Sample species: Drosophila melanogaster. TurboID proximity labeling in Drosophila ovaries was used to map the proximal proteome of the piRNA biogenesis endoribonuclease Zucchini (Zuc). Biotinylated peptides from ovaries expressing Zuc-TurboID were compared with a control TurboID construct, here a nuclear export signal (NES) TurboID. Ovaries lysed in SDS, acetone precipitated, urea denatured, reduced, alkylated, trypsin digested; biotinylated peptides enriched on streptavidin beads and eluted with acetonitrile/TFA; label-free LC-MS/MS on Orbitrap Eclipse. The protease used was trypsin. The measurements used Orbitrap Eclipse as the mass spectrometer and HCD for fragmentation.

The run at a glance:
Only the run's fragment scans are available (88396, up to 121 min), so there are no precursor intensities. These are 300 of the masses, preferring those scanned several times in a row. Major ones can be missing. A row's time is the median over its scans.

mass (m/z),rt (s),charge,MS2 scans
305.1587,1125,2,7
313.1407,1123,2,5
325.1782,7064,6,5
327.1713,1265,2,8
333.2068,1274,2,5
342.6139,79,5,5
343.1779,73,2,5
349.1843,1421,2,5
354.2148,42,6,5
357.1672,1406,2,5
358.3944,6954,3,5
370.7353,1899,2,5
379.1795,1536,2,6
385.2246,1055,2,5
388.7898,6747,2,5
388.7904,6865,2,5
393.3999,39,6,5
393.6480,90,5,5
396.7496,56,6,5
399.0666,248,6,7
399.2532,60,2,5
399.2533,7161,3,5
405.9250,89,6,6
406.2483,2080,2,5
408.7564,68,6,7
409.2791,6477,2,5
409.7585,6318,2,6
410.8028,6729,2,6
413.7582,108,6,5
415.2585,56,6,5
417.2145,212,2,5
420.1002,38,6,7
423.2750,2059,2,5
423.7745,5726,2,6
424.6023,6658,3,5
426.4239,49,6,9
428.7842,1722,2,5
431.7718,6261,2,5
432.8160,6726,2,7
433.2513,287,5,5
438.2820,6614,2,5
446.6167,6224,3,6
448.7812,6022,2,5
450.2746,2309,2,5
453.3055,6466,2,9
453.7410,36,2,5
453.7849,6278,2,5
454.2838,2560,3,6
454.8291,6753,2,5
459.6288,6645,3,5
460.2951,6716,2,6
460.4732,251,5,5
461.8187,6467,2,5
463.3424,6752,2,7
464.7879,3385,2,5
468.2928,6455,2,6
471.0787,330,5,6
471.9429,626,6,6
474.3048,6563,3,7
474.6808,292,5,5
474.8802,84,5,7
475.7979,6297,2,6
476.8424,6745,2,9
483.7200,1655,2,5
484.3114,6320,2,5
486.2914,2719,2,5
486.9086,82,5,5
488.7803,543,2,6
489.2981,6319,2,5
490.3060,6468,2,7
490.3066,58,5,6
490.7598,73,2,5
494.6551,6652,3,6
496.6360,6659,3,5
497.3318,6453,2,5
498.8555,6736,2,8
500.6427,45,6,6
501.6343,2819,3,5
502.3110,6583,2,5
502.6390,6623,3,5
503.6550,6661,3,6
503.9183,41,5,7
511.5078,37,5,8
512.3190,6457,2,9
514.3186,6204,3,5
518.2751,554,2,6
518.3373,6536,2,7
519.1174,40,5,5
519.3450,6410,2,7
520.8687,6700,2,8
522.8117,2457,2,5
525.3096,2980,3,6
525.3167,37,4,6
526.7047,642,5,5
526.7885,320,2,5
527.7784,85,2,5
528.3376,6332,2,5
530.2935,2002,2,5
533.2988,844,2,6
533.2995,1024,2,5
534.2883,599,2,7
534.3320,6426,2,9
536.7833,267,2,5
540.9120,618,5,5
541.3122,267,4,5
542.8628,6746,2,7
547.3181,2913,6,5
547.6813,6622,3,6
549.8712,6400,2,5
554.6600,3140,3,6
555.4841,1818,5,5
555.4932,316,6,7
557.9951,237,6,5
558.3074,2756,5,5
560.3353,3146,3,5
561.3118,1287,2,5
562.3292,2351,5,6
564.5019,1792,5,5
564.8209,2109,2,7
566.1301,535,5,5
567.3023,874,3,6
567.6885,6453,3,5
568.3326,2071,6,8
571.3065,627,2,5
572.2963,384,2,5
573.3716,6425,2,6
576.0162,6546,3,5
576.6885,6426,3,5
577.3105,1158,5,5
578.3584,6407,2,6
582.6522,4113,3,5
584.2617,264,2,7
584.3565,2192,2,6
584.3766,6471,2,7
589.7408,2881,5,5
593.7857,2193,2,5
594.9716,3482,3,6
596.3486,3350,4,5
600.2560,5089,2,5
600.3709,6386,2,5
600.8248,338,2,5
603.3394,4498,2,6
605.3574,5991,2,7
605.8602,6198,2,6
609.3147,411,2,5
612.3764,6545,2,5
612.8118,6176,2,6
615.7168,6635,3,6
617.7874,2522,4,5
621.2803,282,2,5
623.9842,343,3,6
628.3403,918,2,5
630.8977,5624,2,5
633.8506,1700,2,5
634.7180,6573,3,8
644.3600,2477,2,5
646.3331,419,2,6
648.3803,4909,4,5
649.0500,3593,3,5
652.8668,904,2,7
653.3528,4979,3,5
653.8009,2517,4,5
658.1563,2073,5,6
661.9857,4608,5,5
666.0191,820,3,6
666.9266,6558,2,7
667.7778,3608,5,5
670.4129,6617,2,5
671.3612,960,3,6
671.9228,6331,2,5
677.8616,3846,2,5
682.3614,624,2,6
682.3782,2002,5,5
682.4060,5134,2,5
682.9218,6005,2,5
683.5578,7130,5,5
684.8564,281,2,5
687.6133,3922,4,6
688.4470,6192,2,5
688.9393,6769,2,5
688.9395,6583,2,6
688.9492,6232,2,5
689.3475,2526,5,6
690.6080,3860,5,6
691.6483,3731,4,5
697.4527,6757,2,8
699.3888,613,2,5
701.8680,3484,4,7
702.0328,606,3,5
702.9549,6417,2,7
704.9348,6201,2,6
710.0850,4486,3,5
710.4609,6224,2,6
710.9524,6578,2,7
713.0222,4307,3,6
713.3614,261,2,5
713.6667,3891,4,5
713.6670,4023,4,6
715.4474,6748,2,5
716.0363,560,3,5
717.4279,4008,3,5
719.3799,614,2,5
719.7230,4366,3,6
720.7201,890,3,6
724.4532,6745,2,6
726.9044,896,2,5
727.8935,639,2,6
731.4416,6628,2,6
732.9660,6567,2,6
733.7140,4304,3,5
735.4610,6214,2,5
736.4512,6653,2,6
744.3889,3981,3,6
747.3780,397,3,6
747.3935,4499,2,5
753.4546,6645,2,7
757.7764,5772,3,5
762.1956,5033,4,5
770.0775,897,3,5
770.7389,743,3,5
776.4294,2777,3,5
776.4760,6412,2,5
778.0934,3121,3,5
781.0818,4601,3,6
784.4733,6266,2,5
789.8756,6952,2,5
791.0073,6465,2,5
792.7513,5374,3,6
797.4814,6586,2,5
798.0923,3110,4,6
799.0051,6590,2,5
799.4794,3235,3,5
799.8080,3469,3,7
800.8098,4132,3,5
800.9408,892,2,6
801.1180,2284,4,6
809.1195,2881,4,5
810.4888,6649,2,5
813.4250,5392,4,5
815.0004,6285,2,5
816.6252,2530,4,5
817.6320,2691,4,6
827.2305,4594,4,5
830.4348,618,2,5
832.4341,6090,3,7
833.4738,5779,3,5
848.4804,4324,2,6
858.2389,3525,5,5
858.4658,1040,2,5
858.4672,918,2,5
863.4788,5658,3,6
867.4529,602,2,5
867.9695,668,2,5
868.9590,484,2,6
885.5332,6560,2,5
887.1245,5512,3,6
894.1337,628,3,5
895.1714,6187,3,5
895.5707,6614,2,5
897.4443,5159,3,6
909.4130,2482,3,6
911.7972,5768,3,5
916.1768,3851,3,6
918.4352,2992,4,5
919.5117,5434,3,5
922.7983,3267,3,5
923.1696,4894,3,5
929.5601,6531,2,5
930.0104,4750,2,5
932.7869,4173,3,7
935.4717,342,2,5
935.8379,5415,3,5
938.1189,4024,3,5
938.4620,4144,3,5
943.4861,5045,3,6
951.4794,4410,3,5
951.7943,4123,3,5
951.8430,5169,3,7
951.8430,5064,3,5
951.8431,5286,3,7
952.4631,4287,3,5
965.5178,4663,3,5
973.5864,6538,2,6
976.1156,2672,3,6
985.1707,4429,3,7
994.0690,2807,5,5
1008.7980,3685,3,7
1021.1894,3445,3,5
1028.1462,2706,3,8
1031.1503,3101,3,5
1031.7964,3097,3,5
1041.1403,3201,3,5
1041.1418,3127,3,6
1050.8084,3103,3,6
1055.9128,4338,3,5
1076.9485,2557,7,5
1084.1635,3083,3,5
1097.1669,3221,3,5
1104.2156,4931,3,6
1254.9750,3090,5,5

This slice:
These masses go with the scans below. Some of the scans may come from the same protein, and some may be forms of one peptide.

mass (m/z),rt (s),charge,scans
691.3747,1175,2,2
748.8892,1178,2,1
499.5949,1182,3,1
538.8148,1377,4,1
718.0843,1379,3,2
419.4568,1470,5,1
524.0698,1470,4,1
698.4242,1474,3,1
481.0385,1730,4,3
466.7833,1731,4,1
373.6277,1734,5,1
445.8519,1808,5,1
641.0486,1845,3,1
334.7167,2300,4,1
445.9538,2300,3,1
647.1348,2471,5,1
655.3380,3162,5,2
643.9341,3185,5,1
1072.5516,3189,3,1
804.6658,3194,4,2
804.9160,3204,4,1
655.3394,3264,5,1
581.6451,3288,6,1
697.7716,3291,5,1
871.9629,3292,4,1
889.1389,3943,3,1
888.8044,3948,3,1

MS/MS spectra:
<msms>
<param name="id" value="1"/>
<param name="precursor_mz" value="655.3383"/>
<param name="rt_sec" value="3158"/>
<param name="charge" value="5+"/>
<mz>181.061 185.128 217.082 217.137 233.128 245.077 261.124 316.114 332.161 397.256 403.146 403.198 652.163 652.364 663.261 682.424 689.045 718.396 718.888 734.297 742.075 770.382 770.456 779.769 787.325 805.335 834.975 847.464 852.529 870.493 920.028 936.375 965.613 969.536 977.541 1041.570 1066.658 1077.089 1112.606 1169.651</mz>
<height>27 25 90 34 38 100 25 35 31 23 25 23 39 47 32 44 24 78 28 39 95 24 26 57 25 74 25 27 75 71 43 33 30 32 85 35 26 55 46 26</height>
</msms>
Fragment ions:
245.077  b2+
742.075  y20+++
217.082  a2+
977.541  y17++
718.396  y19+++
852.529  y8+
805.335  b8+
870.493  y15++
779.769  y21+++
1077.089  y19++
1112.606  y20++
682.424  y6+
920.028  y16++
734.297  b7+
233.128  internal PY-CO
316.114  b3+
1041.570  y18++
936.375  b9+
663.261  b6+
332.161  internal PYA
965.613  y9+
1066.658  y10+
770.456  y13++
185.128  internal LA
787.325  b8-H2O+
403.146  b4+
261.124  internal PY
834.975  y14++
397.256  y3+
403.198  internal PYAA
Match: DEASPYAAMLAAQDVAEKC[Carbamidomethyl]K[Carbamidomethyl]TLGITALHIK
Confidence: speculative
Lower-ranked matches: DEASPYAAMLAAQDVAEK[Carbamidomethyl]C[Carbamidomethyl]KTLGITALHIK (speculative)
The fragments leave the site open.

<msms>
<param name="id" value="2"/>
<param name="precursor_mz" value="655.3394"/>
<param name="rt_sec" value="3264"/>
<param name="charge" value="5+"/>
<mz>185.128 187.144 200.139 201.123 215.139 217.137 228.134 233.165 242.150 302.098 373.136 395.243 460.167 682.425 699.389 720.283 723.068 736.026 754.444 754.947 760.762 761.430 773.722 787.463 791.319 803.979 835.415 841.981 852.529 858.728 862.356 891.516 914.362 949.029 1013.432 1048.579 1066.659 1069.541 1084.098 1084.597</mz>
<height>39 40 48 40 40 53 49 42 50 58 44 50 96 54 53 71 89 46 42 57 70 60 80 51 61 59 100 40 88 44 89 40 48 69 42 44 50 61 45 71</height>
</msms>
Fragment ions:
460.167  b4+
862.356  b8+
723.068  y20+++
852.529  y8+
1084.597  y20++ isotope
720.283  b6+
760.762  y21+++
949.029  y17++
791.319  b7+
302.098  b2+
682.425  y6+
699.389  y19+++
1066.659  y10+
1084.098  y20++
1048.579  y19++
373.136  b3+
891.516  y16++
187.144  internal TL-CO
215.139  internal TL
841.981  y15++
185.128  internal LA
Match: [Carbamidomethyl]-DEASPYAAMLAAQDVAEKC[Carbamidomethyl]KTLGITALHIK
Confidence: fair
Lower-ranked matches: none

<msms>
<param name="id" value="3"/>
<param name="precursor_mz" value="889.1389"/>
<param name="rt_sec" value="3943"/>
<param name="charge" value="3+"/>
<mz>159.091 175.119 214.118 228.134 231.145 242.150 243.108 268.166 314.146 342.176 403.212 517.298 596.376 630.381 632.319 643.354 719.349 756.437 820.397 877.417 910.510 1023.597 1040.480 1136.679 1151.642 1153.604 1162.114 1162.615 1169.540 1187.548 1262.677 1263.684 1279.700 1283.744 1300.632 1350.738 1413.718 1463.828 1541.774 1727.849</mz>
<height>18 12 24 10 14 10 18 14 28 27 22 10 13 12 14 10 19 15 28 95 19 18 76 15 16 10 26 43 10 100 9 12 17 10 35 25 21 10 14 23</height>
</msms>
Fragment ions:
1187.548  y10+
877.417  y8+
1040.480  y9+
1162.615  y20++ isotope
1300.632  y11+
820.397  y7+
342.176  b3+
1162.114  y20++
214.118  b2+
1727.849  y14+
403.212  y3+
1413.718  y12+
719.349  y6+
243.108  internal NQ
159.091  Imm-W
1541.774  y13+
268.166  internal PGI
632.319  y5+
596.376  internal PGILSK
175.119  y1+
242.150  internal QL
1153.604  y20-NH3++
1169.540  y10-H2O+
Match: VNQPGILSKWQLIFYGTSTQPMR with an M+1 precursor
Confidence: firm
Lower-ranked matches: none

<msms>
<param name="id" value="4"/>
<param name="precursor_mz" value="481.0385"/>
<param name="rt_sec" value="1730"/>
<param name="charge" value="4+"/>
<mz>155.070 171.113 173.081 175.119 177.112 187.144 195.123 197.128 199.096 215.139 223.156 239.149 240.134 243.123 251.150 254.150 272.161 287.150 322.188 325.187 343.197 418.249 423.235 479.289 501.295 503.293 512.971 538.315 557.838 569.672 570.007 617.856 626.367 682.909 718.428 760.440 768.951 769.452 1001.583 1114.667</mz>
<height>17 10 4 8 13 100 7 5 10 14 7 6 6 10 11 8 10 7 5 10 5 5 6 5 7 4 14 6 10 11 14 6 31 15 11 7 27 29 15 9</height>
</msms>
Fragment ions:
187.144  a2+
626.367  y11++
769.452  y14++ isotope
768.951  y14++
1001.583  y9+
682.909  y12++
512.971  y14+++
570.007  y16+++ isotope
215.139  b2+
718.428  y13++
251.150  internal LH
569.672  y16+++
557.838  y10++
272.161  b3+
171.113  internal LG
1114.667  y10+
254.150  b3-H2O+
760.440  y14-NH3++
223.156  internal LH-CO
501.295  y9++
617.856  y11-NH3++
423.235  internal TALH
343.197  internal GITA
197.128  b2-H2O+
479.289  y13+++
322.188  internal ALH
Match: TLGITALHIK[Carbamidomethyl]LRATGGNK
Confidence: speculative
Lower-ranked matches: none

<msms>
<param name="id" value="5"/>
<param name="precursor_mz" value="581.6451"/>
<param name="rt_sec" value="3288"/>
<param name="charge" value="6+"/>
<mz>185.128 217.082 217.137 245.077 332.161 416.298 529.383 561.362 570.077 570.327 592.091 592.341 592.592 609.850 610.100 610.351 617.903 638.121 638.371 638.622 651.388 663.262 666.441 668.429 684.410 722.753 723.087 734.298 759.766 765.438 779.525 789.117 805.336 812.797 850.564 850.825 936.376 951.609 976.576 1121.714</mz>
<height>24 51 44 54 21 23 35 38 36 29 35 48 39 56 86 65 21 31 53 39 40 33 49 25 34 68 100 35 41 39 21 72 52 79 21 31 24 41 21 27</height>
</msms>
Fragment ions:
723.087  y19+++ isotope
812.797  y22+++
789.117  y21+++
722.753  y19+++
245.077  b2+
805.336  b8+
217.082  a2+
666.441  y5+
951.609  y8+
651.388  y17+++
765.438  y20+++
561.362  y10++
529.383  y4+
734.298  b7+
684.410  y18+++
663.262  b6+
1121.714  y10+
668.429  y12++
936.376  b9+
185.128  internal LA
416.298  y3+
976.576  y17++
332.161  internal PYA
617.903  y11++
779.525  y6+
850.564  y7+
Match: DEASPYAAMLAAQDVAEKC[Carbamidomethyl]KTLGITALHIKLR
Confidence: firm
Lower-ranked matches: none

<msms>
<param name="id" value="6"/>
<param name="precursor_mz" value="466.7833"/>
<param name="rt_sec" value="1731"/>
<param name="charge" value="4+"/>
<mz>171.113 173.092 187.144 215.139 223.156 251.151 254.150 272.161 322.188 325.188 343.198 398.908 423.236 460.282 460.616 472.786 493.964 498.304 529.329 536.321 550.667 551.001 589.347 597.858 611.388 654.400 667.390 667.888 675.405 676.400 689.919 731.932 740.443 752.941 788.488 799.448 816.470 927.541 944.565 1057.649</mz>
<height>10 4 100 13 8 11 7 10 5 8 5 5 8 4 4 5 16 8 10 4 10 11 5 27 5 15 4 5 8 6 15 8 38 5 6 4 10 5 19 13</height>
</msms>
Fragment ions:
187.144  a2+
740.443  y14++
597.858  y11++
944.565  y9+
493.964  y14+++
654.400  y12++
689.919  y13++
1057.649  y10+
215.139  b2+
551.001  y16+++ isotope
251.151  internal LH
272.161  b3+
529.329  y10++
816.470  y8+
550.667  y16+++
171.113  internal LG
223.156  internal LH-CO
731.932  y14-NH3++
423.236  internal TALH
254.150  b3-H2O+
398.908  y11+++
343.198  internal GITA
589.347  y11-NH3++
322.188  internal ALH
927.541  y9-NH3+
472.786  y9++
799.448  y8-NH3+
173.092  internal TA
460.616  y13+++ isotope
460.282  y13+++
Match: TLGITALHIKLRATGGNK
Confidence: firm
Lower-ranked matches: none
Probably mixed in: KQQILLSTQLVK [z=3] - b4+ 498.304, b5+ 611.388, y6+ 675.405, y7+ 788.488

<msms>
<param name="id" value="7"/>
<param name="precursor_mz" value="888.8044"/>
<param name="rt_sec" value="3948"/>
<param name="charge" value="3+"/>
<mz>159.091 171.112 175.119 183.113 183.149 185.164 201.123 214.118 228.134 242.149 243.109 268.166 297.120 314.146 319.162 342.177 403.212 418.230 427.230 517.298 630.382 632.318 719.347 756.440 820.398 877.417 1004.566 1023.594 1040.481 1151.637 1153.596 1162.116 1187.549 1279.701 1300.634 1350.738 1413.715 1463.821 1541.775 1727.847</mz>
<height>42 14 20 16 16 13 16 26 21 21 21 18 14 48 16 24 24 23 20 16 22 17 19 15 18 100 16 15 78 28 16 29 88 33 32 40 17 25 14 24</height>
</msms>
Fragment ions:
877.417  y8+
1187.549  y10+
1040.481  y9+
159.091  Imm-W
1300.634  y11+
1162.116  y20++
214.118  b2+
403.212  y3+
342.177  b3+
1727.847  y14+
242.149  internal QL
243.109  internal NQ
175.119  y1+
719.347  y6+
820.398  y7+
268.166  internal PGI
1413.715  y12+
632.318  y5+
1153.596  y20-NH3++
183.113  internal LS-H2O
201.123  internal LS
1541.775  y13+
171.112  internal GI
Match: VNQPGILSKWQLIFYGTSTQPMR
Confidence: firm
Lower-ranked matches: none
Probably mixed in: NAQLAQFNFILVVGDK [z=2] - b3+ 314.146, y3+ 319.162, y4+ 418.230, b4+ 427.230, y5+ 517.298, y6+ 630.382, y10+ 1151.637, y11+ 1279.701, y12+ 1350.738, y13+ 1463.821

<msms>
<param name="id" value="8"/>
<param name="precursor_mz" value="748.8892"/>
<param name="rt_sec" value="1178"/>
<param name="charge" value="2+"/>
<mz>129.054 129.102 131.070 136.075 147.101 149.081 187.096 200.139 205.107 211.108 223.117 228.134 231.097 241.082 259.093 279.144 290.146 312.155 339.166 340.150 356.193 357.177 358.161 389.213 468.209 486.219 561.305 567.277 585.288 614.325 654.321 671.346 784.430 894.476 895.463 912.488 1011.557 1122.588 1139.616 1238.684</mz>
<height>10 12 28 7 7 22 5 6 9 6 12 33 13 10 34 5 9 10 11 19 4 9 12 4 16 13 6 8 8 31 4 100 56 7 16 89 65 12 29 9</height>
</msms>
Fragment ions:
671.346  y6+
912.488  y8+
1011.557  y9+
784.430  y7+
259.093  b2+
228.134  internal VQ
614.325  y5+
1139.616  y10+
340.150  b3-H2O+
895.463  y8-NH3+
468.209  b4-H2O+
231.097  a2+
486.219  b4+
358.161  b3+
1122.588  y10-NH3+
339.166  internal EVQ-H2O
241.082  b2-H2O+
357.177  internal EVQ
1238.684  y11+
290.146  y2+
567.277  b5-H2O+
585.288  b5+
894.476  y8-H2O+
561.305  y10-H2O++
200.139  internal VQ-CO
389.213  y3+
356.193  internal QVQ
654.321  y6-NH3+
Match: EEVQVQLGPQVRD
Confidence: firm
Lower-ranked matches: none

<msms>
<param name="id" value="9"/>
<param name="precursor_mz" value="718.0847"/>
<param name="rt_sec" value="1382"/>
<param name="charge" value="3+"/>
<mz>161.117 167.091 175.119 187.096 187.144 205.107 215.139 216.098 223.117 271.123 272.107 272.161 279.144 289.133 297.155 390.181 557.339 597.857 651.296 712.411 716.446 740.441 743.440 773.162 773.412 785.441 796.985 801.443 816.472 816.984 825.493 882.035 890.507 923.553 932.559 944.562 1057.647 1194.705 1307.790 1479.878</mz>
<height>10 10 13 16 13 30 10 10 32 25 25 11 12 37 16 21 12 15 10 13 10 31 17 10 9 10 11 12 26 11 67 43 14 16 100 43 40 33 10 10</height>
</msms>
Compared with scan 6, this peptide measures about 288.13 Da heavier. The peaks in common include that scan's y8+, y9+, y10+, y11++ and y14++.
Fragment ions:
932.559  y18++
825.493  y16++
882.035  y17++
944.562  y9+
1057.647  y10+
289.133  b2+
1194.705  y11+
740.441  y14++
816.472  y8+
271.123  b2-H2O+
272.107  b2-NH3+
390.181  b3+
923.553  y18-H2O++
597.857  y11++
712.411  precursor-NH3+++
187.144  internal TL-CO
816.984  y16-NH3++
272.161  internal TLG
796.985  y15++
1307.790  y12+
1479.878  y14+
215.139  internal TL
216.098  internal TGG
Match: C[Carbamidomethyl]KTLGITALHIKLRATGGNK
Confidence: firm
Lower-ranked matches: none

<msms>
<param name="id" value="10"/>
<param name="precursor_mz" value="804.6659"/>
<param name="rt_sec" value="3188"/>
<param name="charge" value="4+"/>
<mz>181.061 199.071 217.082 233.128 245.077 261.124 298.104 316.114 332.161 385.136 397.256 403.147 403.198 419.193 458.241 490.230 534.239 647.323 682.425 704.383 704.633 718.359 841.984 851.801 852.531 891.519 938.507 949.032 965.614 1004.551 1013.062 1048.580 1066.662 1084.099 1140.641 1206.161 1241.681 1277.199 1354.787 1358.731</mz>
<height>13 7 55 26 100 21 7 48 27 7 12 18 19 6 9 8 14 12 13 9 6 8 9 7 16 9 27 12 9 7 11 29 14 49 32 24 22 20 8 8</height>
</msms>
Against scan 5, this peptide measures about 269.19 Da lighter. Recurring here: scan 5's b2+. Shifted by that mass, divided by the ion's charge: scan 5's y5+ to 397.256 (y3+ here), y8+ to 682.425 (y6+ here), y10+ to 852.531 (y8+ here), y17++ to 841.984 (y15++ here).
Fragment ions:
245.077  b2+
217.082  a2+
1084.099  y20++
316.114  b3+
1140.641  y21++
1048.580  y19++
938.507  y26+++
332.161  internal PYA
233.128  internal PY-CO
1206.161  y22++
1241.681  y23++
261.124  internal PY
1277.199  y24++
403.198  internal PYAA
403.147  b4+
852.531  y8+
1066.662  y10+
534.239  internal PYAAM
682.425  y6+
949.032  y17++
647.323  internal PYAAML
397.256  y3+
1013.062  y18++
891.519  y16++
965.614  y9+
841.984  y15++
1354.787  y12+
1358.731  y25++
385.136  b4-H2O+
298.104  b3-H2O+
1004.551  y18-NH3++
851.801  y24+++
419.193  internal ASPY
Match: DEASPYAAMLAAQDVAEKC[Carbamidomethyl]KTLGITALHIK
Confidence: firm
Lower-ranked matches: none

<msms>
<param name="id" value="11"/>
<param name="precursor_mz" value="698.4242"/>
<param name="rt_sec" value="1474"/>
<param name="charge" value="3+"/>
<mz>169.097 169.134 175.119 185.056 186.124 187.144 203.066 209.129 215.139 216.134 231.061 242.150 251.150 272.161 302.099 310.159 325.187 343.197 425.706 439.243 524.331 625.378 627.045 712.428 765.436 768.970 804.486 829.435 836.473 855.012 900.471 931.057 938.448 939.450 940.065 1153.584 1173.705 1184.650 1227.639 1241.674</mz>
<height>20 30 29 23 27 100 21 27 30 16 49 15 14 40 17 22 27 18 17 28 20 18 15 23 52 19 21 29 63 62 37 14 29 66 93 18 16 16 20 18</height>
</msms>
Compared with scan 6, this peptide measures about 229.15 Da heavier. The peaks in common include that scan's b2+ and b3+. Moved by the same mass, divided by the ion's charge: that scan's y9+ to 1173.705 (y11+ here), y11++ to 712.428 (y13++ here), y12++ to 768.970 (y14++ here), y13++ to 804.486 (y15++ here), y14++ to 855.012 (y16++ here).
Fragment ions:
187.144  a2+
940.065  y18++
855.012  y16++
272.161  b3+
215.139  b2+
712.428  y13++
804.486  y15++
768.970  y14++
343.197  internal GITA
1173.705  y11+
627.045  y18+++
931.057  y18-H2O++
Match: TLGITALHIKLRATGGNKTK
Confidence: good
Lower-ranked matches: none

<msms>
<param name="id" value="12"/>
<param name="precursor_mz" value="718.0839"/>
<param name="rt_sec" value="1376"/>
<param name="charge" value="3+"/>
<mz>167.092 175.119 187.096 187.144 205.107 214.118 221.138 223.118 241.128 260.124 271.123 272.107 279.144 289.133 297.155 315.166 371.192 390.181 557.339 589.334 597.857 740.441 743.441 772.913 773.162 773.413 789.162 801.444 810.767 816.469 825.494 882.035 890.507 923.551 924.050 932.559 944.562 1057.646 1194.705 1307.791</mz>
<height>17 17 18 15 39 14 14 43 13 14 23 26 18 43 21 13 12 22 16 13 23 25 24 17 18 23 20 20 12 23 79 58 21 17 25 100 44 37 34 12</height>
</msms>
The same precursor as scan 9 and at about the same time. Recurring here: that scan's y10+, y11+, y11++, y12+, y14++, y16++, y17++ and y18++.
Fragment ions:
932.559  y18++
825.494  y16++
882.035  y17++
944.562  y9+
289.133  b2+
1057.646  y10+
1194.705  y11+
272.107  b2-NH3+
924.050  y18-NH3++
740.441  y14++
271.123  b2-H2O+
597.857  y11++
816.469  y8+
390.181  b3+
923.551  y18-H2O++
1307.791  y12+
Match: C[Carbamidomethyl]KTLGITALHIKLRATGGNK
Confidence: good
Lower-ranked matches: none

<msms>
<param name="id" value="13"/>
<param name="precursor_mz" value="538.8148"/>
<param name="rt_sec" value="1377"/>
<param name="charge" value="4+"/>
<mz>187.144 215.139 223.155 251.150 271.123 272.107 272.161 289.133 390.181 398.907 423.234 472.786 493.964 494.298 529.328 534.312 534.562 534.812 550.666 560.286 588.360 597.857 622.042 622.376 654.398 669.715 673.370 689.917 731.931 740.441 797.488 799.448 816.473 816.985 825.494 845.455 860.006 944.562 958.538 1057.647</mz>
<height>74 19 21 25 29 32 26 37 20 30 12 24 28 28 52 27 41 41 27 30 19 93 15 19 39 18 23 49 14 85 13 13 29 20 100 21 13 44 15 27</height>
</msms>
The same neutral mass as scan 12, in a different charge state and at about the same time. Recurring here: that scan's b2+, b3+, y8+, y9+, y10+, y11++, y14++ and y16++.
Fragment ions:
825.494  y16++
597.857  y11++
740.441  y14++
187.144  internal TL-CO
529.328  y10++
689.917  y13++
944.562  y9+
534.812  precursor-NH3++++ isotope
534.562  precursor-NH3++++
654.398  y12++
289.133  b2+
272.107  b2-NH3+
560.286  b5+
398.907  y11+++
816.473  y8+
271.123  b2-H2O+
494.298  y14+++ isotope
493.964  y14+++
1057.647  y10+
534.312  precursor-H2O++++
550.666  y16+++
272.161  internal TLG
251.150  internal LH
472.786  y9++
673.370  b6+
845.455  b8+
223.155  internal LH-CO
390.181  b3+
816.985  y16-NH3++
588.360  y17+++
215.139  internal TL
622.376  y18+++ isotope
958.538  b9+
622.042  y18+++
731.931  y14-NH3++
799.448  y8-NH3+
423.234  b8++
Match: C[Carbamidomethyl]KTLGITALHIKLRATGGNK
Confidence: firm
Lower-ranked matches: none

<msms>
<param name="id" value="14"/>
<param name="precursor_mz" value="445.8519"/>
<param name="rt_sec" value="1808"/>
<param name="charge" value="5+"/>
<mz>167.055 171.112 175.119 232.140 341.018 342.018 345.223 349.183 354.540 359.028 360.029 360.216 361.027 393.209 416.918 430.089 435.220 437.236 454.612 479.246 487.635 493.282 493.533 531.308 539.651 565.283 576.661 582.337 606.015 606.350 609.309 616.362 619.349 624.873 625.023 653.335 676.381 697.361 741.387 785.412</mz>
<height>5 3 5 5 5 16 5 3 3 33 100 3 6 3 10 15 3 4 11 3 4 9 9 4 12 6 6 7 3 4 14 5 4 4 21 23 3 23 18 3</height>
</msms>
Fragment ions:
625.023  y18+++
539.651  y15+++
582.337  y16+++
232.140  y2+
345.223  y3+
175.119  y1+
606.350  y17+++ isotope
171.112  a2+
676.381  y20+++
606.015  y17+++
Match: TPGPGAQSALRALARSSMKIGR
Confidence: good
Lower-ranked matches: none

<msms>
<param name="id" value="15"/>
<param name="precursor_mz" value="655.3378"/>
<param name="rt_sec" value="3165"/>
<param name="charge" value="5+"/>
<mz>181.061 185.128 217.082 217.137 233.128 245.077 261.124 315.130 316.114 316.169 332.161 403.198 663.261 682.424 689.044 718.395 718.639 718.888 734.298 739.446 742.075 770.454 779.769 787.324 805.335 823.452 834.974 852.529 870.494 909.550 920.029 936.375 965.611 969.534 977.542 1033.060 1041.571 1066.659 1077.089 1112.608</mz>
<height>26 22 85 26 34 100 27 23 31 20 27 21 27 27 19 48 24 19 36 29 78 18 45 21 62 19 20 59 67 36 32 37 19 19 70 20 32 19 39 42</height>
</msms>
Fragment ions:
245.077  b2+
217.082  a2+
742.075  y20+++
977.542  y17++
870.494  y15++
805.335  b8+
852.529  y8+
718.395  y19+++
779.769  y21+++
1112.608  y20++
1077.089  y19++
936.375  b9+
734.298  b7+
233.128  internal PY-CO
920.029  y16++
1041.571  y18++
316.114  b3+
261.124  internal PY
332.161  internal PYA
663.261  b6+
682.424  y6+
315.130  internal AQD
185.128  internal LA
403.198  internal PYAA
787.324  b8-H2O+
834.974  y14++
316.169  internal AML
1033.060  y18-NH3++
823.452  y22+++
965.611  y9+
1066.659  y10+
770.454  y13++
Match: DEASPYAAMLAAQDVAEKC[Carbamidomethyl]K[Carbamidomethyl]TLGITALHIK
Confidence: speculative
Lower-ranked matches: DEASPYAAMLAAQDVAEK[Carbamidomethyl]C[Carbamidomethyl]KTLGITALHIK (speculative)
The fragments leave the site open.

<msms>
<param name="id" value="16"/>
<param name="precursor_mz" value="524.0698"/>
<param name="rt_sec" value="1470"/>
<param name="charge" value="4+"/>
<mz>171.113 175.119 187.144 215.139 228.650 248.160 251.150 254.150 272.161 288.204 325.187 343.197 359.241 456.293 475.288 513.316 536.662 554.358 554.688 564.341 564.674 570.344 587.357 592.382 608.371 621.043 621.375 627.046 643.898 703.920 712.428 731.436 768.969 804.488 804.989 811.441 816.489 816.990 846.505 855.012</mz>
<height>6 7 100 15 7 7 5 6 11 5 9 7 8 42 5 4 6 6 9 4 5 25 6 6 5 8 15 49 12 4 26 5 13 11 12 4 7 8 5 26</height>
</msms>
Same neutral mass as scan 11, at another charge and at about the same time. The peaks in common include that scan's b2+, b3+, y13++, y14++, y15++, y16++ and y18+++.
Fragment ions:
187.144  a2+
627.046  y18+++
855.012  y16++
712.428  y13++
570.344  y16+++
215.139  b2+
768.969  y14++
804.989  y15++ isotope
643.898  y12++
804.488  y15++
272.161  b3+
248.160  y2+
343.197  internal GITA
587.357  y11++
171.113  internal LG
254.150  b3-H2O+
536.662  y15+++
846.505  y16-NH3++
251.150  internal LH
475.288  y13+++
703.920  y13-NH3++
Match: TLGITALHIKLRATGGNKTK
Confidence: good
Lower-ranked matches: none

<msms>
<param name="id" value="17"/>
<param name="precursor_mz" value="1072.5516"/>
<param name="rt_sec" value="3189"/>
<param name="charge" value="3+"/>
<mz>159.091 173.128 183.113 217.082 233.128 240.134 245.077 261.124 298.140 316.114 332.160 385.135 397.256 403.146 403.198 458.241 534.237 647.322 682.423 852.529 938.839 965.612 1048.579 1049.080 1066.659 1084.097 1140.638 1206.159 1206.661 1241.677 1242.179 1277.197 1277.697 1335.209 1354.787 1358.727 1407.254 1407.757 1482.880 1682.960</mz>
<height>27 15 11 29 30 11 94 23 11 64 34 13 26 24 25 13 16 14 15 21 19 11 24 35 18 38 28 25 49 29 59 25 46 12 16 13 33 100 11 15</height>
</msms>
The same neutral mass as scan 10, in a different charge state and at about the same time. Shared peaks include scan 10's y12+, y19++, y20++, y21++, y22++, y23++, y24++ and y25++.
Fragment ions:
1407.757  y26++ isotope
245.077  b2+
316.114  b3+
1242.179  y23++ isotope
1206.661  y22++ isotope
1277.697  y24++ isotope
1084.097  y20++
1049.080  y19++ isotope
332.160  internal PYA
1407.254  y26++
233.128  internal PY-CO
217.082  a2+
1241.677  y23++
1140.638  y21++
397.256  y3+
1277.197  y24++
1206.159  y22++
403.198  internal PYAA
403.146  b4+
1048.579  y19++
261.124  internal PY
852.529  y8+
1066.659  y10+
1354.787  y12+
534.237  internal PYAAM
682.423  y6+
1682.960  y15+
647.322  internal PYAAML
1358.727  y25++
385.135  b4-H2O+
1482.880  y13+
965.612  y9+
Match: DEASPYAAMLAAQDVAEKC[Carbamidomethyl]KTLGITALHIK
Confidence: firm
Lower-ranked matches: none

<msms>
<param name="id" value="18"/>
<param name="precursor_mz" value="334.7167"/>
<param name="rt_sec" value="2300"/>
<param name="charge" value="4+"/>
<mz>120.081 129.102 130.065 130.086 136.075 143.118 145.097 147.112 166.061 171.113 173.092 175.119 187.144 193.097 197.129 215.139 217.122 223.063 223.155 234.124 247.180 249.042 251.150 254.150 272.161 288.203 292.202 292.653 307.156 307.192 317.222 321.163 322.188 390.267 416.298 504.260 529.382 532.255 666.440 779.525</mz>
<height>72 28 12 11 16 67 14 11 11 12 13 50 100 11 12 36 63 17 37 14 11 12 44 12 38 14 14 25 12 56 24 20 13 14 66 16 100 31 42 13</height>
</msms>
Relative to scan 6, this peptide measures about 528.27 Da lighter. The peaks in common include scan 6's b2+ and b3+. Moved by the same mass, divided by the ion's charge: scan 6's y8+ to 288.203 (y2+ here), y9+ to 416.298 (y3+ here), y10+ to 529.382 (y4+ here), y12++ to 390.267 (y6++ here).
Fragment ions:
187.144  a2+
529.382  y4+
143.118  internal LG-CO
416.298  y3+
175.119  y1+
251.150  internal LH
666.440  y5+
272.161  b3+
223.155  internal LH-CO
215.139  b2+
390.267  y6++
288.203  y2+
145.097  internal TA-CO
322.188  internal ALH
173.092  internal TA
779.525  y6+
254.150  b3-H2O+
197.129  b2-H2O+
171.113  internal LG
Match: TLGITALHIKLR
Confidence: firm
Lower-ranked matches: none

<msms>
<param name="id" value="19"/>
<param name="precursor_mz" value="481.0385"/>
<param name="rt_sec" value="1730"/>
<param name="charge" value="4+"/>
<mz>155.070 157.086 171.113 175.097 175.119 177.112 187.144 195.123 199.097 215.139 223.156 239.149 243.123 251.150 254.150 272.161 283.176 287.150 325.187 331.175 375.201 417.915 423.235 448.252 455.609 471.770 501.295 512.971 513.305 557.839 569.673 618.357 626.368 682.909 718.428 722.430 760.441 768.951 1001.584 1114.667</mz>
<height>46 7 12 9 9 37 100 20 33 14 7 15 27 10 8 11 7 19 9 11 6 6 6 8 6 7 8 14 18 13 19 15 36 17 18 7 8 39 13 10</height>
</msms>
Compared with scan 6, the neutral mass is about 57.02 Da heavier. The peaks in common include that scan's b2+ and b3+. Moved by the same mass, divided by the ion's charge: that scan's y9+ to 1001.584, y9++ to 501.295, y10+ to 1114.667, y10++ to 557.839, y11++ to 626.368.
Fragment ions:
187.144  a2+
768.951  y14++
626.368  y11++
569.673  y16+++
513.305  y14+++ isotope
718.428  y13++
682.909  y12++
512.971  y14+++
215.139  b2+
557.839  y10++
1001.584  y9+
171.113  internal LG
272.161  b3+
1114.667  y10+
251.150  internal LH
254.150  b3-H2O+
760.441  y14-NH3++
501.295  y9++
223.156  internal LH-CO
375.201  y4+
417.915  y11+++
423.235  internal TALH
455.609  y12+++
Match: TLGITALHIK[Carbamidomethyl]LRATGGNK
Confidence: fair
Lower-ranked matches: none

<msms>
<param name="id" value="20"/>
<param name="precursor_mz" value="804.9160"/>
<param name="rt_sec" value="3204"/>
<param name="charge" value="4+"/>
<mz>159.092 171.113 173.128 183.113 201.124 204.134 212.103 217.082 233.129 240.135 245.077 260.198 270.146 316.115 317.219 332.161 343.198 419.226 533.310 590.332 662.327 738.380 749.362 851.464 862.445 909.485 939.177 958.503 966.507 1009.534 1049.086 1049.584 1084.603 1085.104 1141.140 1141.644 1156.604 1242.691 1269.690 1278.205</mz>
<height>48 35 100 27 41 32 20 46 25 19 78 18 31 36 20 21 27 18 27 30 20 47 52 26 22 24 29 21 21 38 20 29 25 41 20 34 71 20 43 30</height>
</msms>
Fragment ions:
245.077  b2+
217.082  a2+
1085.104  y20++ isotope
316.115  b3+
1141.644  y21++ isotope
1049.584  y19++ isotope
1084.603  y20++
1049.086  y19++
1141.140  y21++
260.198  y2+
Match: DEASPYAAMLAAQ[Deamidated]DVAEKC[Carbamidomethyl]KTLGITALHIK
Confidence: speculative
Lower-ranked matches: DEASPYAAMLAAQDVAEKC[Carbamidomethyl]KTLGITALHIK with an M+1 precursor (speculative)
The 1 Da shift has two readings: isotope or deamidation.

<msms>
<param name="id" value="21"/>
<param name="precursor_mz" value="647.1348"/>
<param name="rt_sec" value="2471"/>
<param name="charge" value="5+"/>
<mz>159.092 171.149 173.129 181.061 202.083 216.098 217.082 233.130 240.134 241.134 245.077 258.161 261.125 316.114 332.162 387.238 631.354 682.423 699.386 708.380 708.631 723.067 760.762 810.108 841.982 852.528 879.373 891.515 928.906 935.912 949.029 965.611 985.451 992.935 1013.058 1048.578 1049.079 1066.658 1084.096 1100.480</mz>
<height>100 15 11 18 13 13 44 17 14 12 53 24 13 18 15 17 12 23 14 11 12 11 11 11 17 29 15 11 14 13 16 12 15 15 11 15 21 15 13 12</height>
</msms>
Compared with scan 10, the neutral mass is about 16.00 Da heavier. Shared peaks include that scan's y9+, y10+, y15++, y16++, y17++, y18++, y19++ and y20++.
Fragment ions:
245.077  b2+
217.082  a2+
852.528  y8+
682.423  y6+
1049.079  y19++ isotope
316.114  b3+
841.982  y15++
233.130  internal PY-CO
949.029  y17++
332.162  internal PYA
1048.578  y19++
1066.658  y10+
699.386  y19+++
261.125  internal PY
1084.096  y20++
965.611  y9+
760.762  y21+++
723.067  y20+++
1013.058  y18++
891.515  y16++
Match: DEASPYAAM[Oxidation]LAAQDVAEKC[Carbamidomethyl]KTLGITALHIK
Confidence: good
Lower-ranked matches: none

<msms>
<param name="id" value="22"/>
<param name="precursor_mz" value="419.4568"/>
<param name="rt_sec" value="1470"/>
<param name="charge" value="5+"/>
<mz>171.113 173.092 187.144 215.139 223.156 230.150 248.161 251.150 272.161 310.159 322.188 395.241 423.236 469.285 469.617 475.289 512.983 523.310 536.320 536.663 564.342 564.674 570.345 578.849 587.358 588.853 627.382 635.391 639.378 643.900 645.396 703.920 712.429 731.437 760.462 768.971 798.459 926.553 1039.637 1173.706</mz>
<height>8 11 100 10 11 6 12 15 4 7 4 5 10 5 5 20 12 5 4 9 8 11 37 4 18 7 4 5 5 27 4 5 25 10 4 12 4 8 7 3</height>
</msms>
The same neutral mass as scan 16, at another charge and at about the same time. Shared peaks include that scan's y2+, y11++, y12++, y13++, y13+++, y14++, y15+++ and y16+++.
Fragment ions:
187.144  a2+
570.345  y16+++
643.900  y12++
712.429  y13++
475.289  y13+++
587.358  y11++
251.150  internal LH
512.983  y14+++
768.971  y14++
248.161  y2+
223.156  internal LH-CO
173.092  internal TA
215.139  b2+
423.236  internal TALH
536.663  y15+++
171.113  internal LG
230.150  y2-H2O+
635.391  y12-NH3++
703.920  y13-NH3++
523.310  y10++
322.188  internal ALH
272.161  b3+
760.462  y14-NH3++
578.849  y11-NH3++
1173.706  y11+
Match: TLGITALHIKLRATGGNKTK
Confidence: firm
Lower-ranked matches: none

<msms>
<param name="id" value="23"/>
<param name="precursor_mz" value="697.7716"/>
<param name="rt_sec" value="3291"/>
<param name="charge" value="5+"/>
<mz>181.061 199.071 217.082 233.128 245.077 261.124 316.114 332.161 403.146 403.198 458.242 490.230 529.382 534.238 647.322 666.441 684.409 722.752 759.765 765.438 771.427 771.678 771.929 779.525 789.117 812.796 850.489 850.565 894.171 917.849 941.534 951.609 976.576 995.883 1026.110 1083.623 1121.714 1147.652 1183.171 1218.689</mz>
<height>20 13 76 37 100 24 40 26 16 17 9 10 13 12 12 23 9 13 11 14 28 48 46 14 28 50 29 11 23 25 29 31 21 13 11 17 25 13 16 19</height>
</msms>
Same neutral mass as scan 5, in a different charge state and at about the same time. Recurring here: that scan's y8+, y10+, y17++, y18+++, y19+++, y20+++, y21+++ and y22+++.
Fragment ions:
245.077  b2+
217.082  a2+
812.796  y22+++
316.114  b3+
233.128  internal PY-CO
951.609  y8+
850.489  y23+++
941.534  y26+++
789.117  y21+++
332.161  internal PYA
1121.714  y10+
917.849  y25+++
261.124  internal PY
666.441  y5+
894.171  y24+++
976.576  y17++
1218.689  y22++
403.198  internal PYAA
1083.623  y19++
403.146  b4+
1183.171  y21++
779.525  y6+
765.438  y20+++
529.382  y4+
1147.652  y20++
722.752  y19+++
995.883  y27+++
647.322  internal PYAAML
534.238  internal PYAAM
1026.110  y18++
850.565  y7+
684.409  y18+++
Match: DEASPYAAMLAAQDVAEKC[Carbamidomethyl]KTLGITALHIKLR
Confidence: firm
Lower-ranked matches: none

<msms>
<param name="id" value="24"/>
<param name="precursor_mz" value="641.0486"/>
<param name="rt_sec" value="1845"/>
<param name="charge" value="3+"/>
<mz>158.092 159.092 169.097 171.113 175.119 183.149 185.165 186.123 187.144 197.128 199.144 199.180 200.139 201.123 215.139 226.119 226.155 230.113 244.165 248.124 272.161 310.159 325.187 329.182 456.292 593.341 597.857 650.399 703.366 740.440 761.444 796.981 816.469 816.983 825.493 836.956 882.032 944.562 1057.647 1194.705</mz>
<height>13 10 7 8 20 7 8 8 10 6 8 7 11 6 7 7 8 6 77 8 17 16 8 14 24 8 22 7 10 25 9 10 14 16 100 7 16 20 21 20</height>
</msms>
Fragment ions:
825.493  y16++
244.165  a2+
740.440  y14++
597.857  y11++
1057.647  y10+
1194.705  y11+
944.562  y9+
272.161  b2+
882.032  y17++
816.983  y16-NH3++
816.469  y8+
329.182  b3+
187.144  internal IT-CO
796.981  y15++
171.113  internal LG
215.139  internal IT
197.128  internal IT-H2O
230.113  y5-NH3++
Match: [Carbamidomethyl]-TLGITALHIKLRATGGNK
Confidence: speculative
Lower-ranked matches: none

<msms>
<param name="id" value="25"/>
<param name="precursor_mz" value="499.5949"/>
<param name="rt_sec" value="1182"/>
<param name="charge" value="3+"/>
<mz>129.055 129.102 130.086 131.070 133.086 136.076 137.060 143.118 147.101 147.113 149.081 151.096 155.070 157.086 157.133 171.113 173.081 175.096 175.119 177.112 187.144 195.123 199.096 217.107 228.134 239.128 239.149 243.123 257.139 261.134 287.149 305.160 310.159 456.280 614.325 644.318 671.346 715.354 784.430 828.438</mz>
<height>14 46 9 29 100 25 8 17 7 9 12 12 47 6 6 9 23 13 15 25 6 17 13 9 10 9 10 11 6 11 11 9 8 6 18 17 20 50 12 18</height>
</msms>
Same neutral mass as scan 8, in a different charge state and at about the same time. The peaks in common include scan 8's y5+, y6+ and y7+.
Fragment ions:
671.346  y6+
614.325  y5+
784.430  y7+
Match: EEVQVQLGPQVRD
Confidence: fair
Lower-ranked matches: none

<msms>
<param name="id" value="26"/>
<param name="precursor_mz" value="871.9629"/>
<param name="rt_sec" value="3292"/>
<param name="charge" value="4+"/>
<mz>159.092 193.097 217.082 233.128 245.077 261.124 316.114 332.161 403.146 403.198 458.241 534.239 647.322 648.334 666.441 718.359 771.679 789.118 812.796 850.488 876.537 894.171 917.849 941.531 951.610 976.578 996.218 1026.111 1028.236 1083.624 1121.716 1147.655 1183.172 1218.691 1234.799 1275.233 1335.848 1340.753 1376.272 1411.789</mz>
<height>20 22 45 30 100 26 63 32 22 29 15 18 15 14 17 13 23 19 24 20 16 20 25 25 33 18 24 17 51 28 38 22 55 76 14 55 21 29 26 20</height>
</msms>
The same neutral mass as scan 23, at another charge and at about the same time. Shared peaks include that scan's y21++, y21+++, y22++, y22+++, y23+++, y24+++, y25+++ and y26+++.
Fragment ions:
245.077  b2+
1218.691  y22++
316.114  b3+
1183.172  y21++
1275.233  y23++
1028.236  y28+++
217.082  a2+
1121.716  y10+
951.610  y8+
332.161  internal PYA
233.128  internal PY-CO
403.198  internal PYAA
1340.753  y24++
1083.624  y19++
1376.272  y25++
261.124  internal PY
941.531  y26+++
917.849  y25+++
812.796  y22+++
1147.655  y20++
403.146  b4+
1335.848  y12+
894.171  y24+++
1411.789  y26++
850.488  y23+++
789.118  y21+++
534.239  internal PYAAM
976.578  y17++
1026.111  y18++
666.441  y5+
876.537  y15++
647.322  internal PYAAML
1234.799  y11+
Match: DEASPYAAMLAAQDVAEKC[Carbamidomethyl]KTLGITALHIKLR
Confidence: firm
Lower-ranked matches: none

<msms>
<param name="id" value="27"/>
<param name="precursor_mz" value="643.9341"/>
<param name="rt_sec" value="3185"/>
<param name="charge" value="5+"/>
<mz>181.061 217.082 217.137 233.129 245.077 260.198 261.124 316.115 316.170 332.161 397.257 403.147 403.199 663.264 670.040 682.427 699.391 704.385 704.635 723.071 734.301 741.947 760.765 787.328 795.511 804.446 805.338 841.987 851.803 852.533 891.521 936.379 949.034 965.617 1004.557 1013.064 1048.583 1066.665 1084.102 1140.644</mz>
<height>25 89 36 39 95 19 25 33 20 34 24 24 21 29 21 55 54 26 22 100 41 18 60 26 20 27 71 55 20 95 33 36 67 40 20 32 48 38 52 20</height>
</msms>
The same neutral mass as scan 10, in a different charge state and at about the same time. Recurring here: that scan's y15++, y16++, y17++, y18++, y19++, y20++, y21++ and y24+++.
Fragment ions:
723.071  y20+++
245.077  b2+
852.533  y8+
217.082  a2+
805.338  b8+
949.034  y17++
760.765  y21+++
841.987  y15++
682.427  y6+
699.391  y19+++
1084.102  y20++
1048.583  y19++
734.301  b7+
965.617  y9+
233.129  internal PY-CO
1066.665  y10+
936.379  b9+
332.161  internal PYA
316.115  b3+
891.521  y16++
1013.064  y18++
663.264  b6+
804.446  y22+++
787.328  b8-H2O+
261.124  internal PY
403.147  b4+
397.257  y3+
403.199  internal PYAA
316.170  internal AML
1140.644  y21++
851.803  y24+++
1004.557  y18-NH3++
795.511  y7+
260.198  y2+
741.947  y13++
Match: DEASPYAAMLAAQDVAEKC[Carbamidomethyl]KTLGITALHIK
Confidence: firm
Lower-ranked matches: none

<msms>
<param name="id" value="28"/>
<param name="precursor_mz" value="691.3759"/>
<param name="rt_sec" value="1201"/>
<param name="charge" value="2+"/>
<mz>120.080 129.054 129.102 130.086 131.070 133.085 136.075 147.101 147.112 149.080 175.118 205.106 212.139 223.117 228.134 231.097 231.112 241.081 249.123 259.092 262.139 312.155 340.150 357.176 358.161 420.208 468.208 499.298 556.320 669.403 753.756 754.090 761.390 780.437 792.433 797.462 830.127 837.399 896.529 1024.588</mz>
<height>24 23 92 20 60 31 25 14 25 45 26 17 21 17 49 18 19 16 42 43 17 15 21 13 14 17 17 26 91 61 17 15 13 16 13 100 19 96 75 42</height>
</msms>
Relative to scan 8, the neutral mass is about 115.03 Da lighter. Shared peaks include scan 8's b2+ and b3+. Moved by the same mass: scan 8's y2+ to 175.118 (y1+ here), y5+ to 499.298 (y4+ here), y6+ to 556.320 (y5+ here), y7+ to 669.403 (y6+ here), y8+ to 797.462 (y7+ here).
Fragment ions:
797.462  y7+
556.320  y5+
896.529  y8+
669.403  y6+
228.134  internal VQ
259.092  b2+
1024.588  y9+
175.118  y1+
499.298  y4+
340.150  b3-H2O+
231.097  a2+
468.208  b4-H2O+
780.437  y7-NH3+
241.081  b2-H2O+
358.161  b3+
357.176  internal EVQ
Match: EEVQVQLGPQVR
Confidence: firm
Lower-ranked matches: none

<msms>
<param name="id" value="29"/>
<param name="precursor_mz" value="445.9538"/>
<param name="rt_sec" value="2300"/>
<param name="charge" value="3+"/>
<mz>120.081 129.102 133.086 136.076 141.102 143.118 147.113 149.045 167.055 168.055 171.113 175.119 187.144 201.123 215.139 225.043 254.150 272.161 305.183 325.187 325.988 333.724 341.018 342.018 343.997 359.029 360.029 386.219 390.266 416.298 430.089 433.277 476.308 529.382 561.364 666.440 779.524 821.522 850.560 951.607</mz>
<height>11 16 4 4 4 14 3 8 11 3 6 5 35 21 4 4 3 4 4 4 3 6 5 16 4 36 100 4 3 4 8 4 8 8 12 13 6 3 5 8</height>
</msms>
Same neutral mass as scan 18, at another charge and at about the same time. The peaks in common include scan 18's b2+, b3+, y1+, y3+, y4+, y5+, y6+ and y6++.
Fragment ions:
187.144  a2+
666.440  y5+
561.364  y10++
476.308  y8++
529.382  y4+
951.607  y8+
333.724  y5++
779.524  y6+
850.560  y7+
175.119  y1+
272.161  b3+
215.139  b2+
416.298  y3+
254.150  b3-H2O+
390.266  y6++
Match: TLGITALHIKLR
Confidence: firm
Lower-ranked matches: none

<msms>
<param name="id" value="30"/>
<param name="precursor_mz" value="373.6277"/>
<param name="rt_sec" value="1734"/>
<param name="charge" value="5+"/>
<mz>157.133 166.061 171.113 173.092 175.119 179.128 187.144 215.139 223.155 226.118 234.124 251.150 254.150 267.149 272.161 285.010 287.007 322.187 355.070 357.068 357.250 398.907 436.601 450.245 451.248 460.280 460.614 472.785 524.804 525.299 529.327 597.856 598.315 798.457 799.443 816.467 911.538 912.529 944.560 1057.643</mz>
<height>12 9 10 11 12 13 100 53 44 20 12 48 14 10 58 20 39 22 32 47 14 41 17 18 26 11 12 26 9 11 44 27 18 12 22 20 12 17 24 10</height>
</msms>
Same neutral mass as scan 6, in a different charge state and at about the same time. The peaks in common include that scan's y8+, y9+, y9++, y10+, y10++, y11++, y11+++ and y13+++.
Fragment ions:
187.144  a2+
272.161  b3+
215.139  b2+
251.150  internal LH
529.327  y10++
223.155  internal LH-CO
398.907  y11+++
597.856  y11++
472.785  y9++
944.560  y9+
799.443  y8-NH3+
322.187  internal ALH
816.467  y8+
436.601  y12+++
254.150  b3-H2O+
460.614  y13+++ isotope
798.457  y8-H2O+
460.280  y13+++
173.092  internal TA
171.113  internal LG
1057.643  y10+
Match: TLGITALHIKLRATGGNK
Confidence: good
Lower-ranked matches: none

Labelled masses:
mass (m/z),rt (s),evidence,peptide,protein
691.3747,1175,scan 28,EEVQVQLGPQVR,RpS14a
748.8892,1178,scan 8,EEVQVQLGPQVRD,RpS14a
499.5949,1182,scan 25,EEVQVQLGPQVRD (uncertain),"RpS14a, if the peptide is right"
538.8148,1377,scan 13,C[Carbamidomethyl]KTLGITALHIKLRATGGNK,RpS14a
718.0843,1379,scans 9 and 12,C[Carbamidomethyl]KTLGITALHIKLRATGGNK,RpS14a
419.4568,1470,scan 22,TLGITALHIKLRATGGNKTK,RpS14a
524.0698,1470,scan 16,TLGITALHIKLRATGGNKTK,RpS14a
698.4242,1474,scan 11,TLGITALHIKLRATGGNKTK,RpS14a
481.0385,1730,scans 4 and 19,TLGITALHIK[Carbamidomethyl]LRATGGNK (uncertain),"RpS14a, if the peptide is right"
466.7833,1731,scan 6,TLGITALHIKLRATGGNK,RpS14a
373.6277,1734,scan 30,TLGITALHIKLRATGGNK,RpS14a
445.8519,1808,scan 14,TPGPGAQSALRALARSSMKIGR,RpS14a
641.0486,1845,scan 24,[Carbamidomethyl]-TLGITALHIKLRATGGNK (only a guess),"RpS14a, if the peptide is right"
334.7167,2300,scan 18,TLGITALHIKLR,RpS14a
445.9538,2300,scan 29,TLGITALHIKLR,RpS14a
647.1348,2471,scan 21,DEASPYAAM[Oxidation]LAAQDVAEKC[Carbamidomethyl]KTLGITALHIK,RpS14a
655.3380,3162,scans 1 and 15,DEASPYAAMLAAQDVAEKC[Carbamidomethyl]K[Carbamidomethyl]TLGITALHIK (only a guess),"RpS14a, if the peptide is right"
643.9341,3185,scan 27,DEASPYAAMLAAQDVAEKC[Carbamidomethyl]KTLGITALHIK,RpS14a
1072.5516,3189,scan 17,DEASPYAAMLAAQDVAEKC[Carbamidomethyl]KTLGITALHIK,RpS14a
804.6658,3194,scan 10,DEASPYAAMLAAQDVAEKC[Carbamidomethyl]KTLGITALHIK,RpS14a
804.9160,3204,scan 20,DEASPYAAMLAAQ[Deamidated]DVAEKC[Carbamidomethyl]KTLGITALHIK (only a guess),"RpS14a, if the peptide is right"
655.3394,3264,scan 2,[Carbamidomethyl]-DEASPYAAMLAAQDVAEKC[Carbamidomethyl]KTLGITALHIK (uncertain),"RpS14a, if the peptide is right"
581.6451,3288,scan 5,DEASPYAAMLAAQDVAEKC[Carbamidomethyl]KTLGITALHIKLR,RpS14a
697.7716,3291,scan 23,DEASPYAAMLAAQDVAEKC[Carbamidomethyl]KTLGITALHIKLR,RpS14a
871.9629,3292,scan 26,DEASPYAAMLAAQDVAEKC[Carbamidomethyl]KTLGITALHIKLR,RpS14a
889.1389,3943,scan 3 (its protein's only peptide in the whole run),VNQPGILSKWQLIFYGTSTQPMR with an M+1 precursor,Fur2 (rests on one peptide)
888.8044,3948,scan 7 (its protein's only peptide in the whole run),VNQPGILSKWQLIFYGTSTQPMR,Fur2 (rests on one peptide)

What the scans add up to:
- Scans 5, 6, 8, 9, 10, 11, 12, 13, 14, 16, 17, 18, 21, 22, 23, 26, 27, 28, 29 and 30: 9 peptides of Small ribosomal subunit protein uS11A (RpS14a, C0HKA0). These scans cover residues 11-23 and 67-128 of its 151 residues. Scans 1, 2, 4, 15, 19, 20, 24 and 25 may belong here too.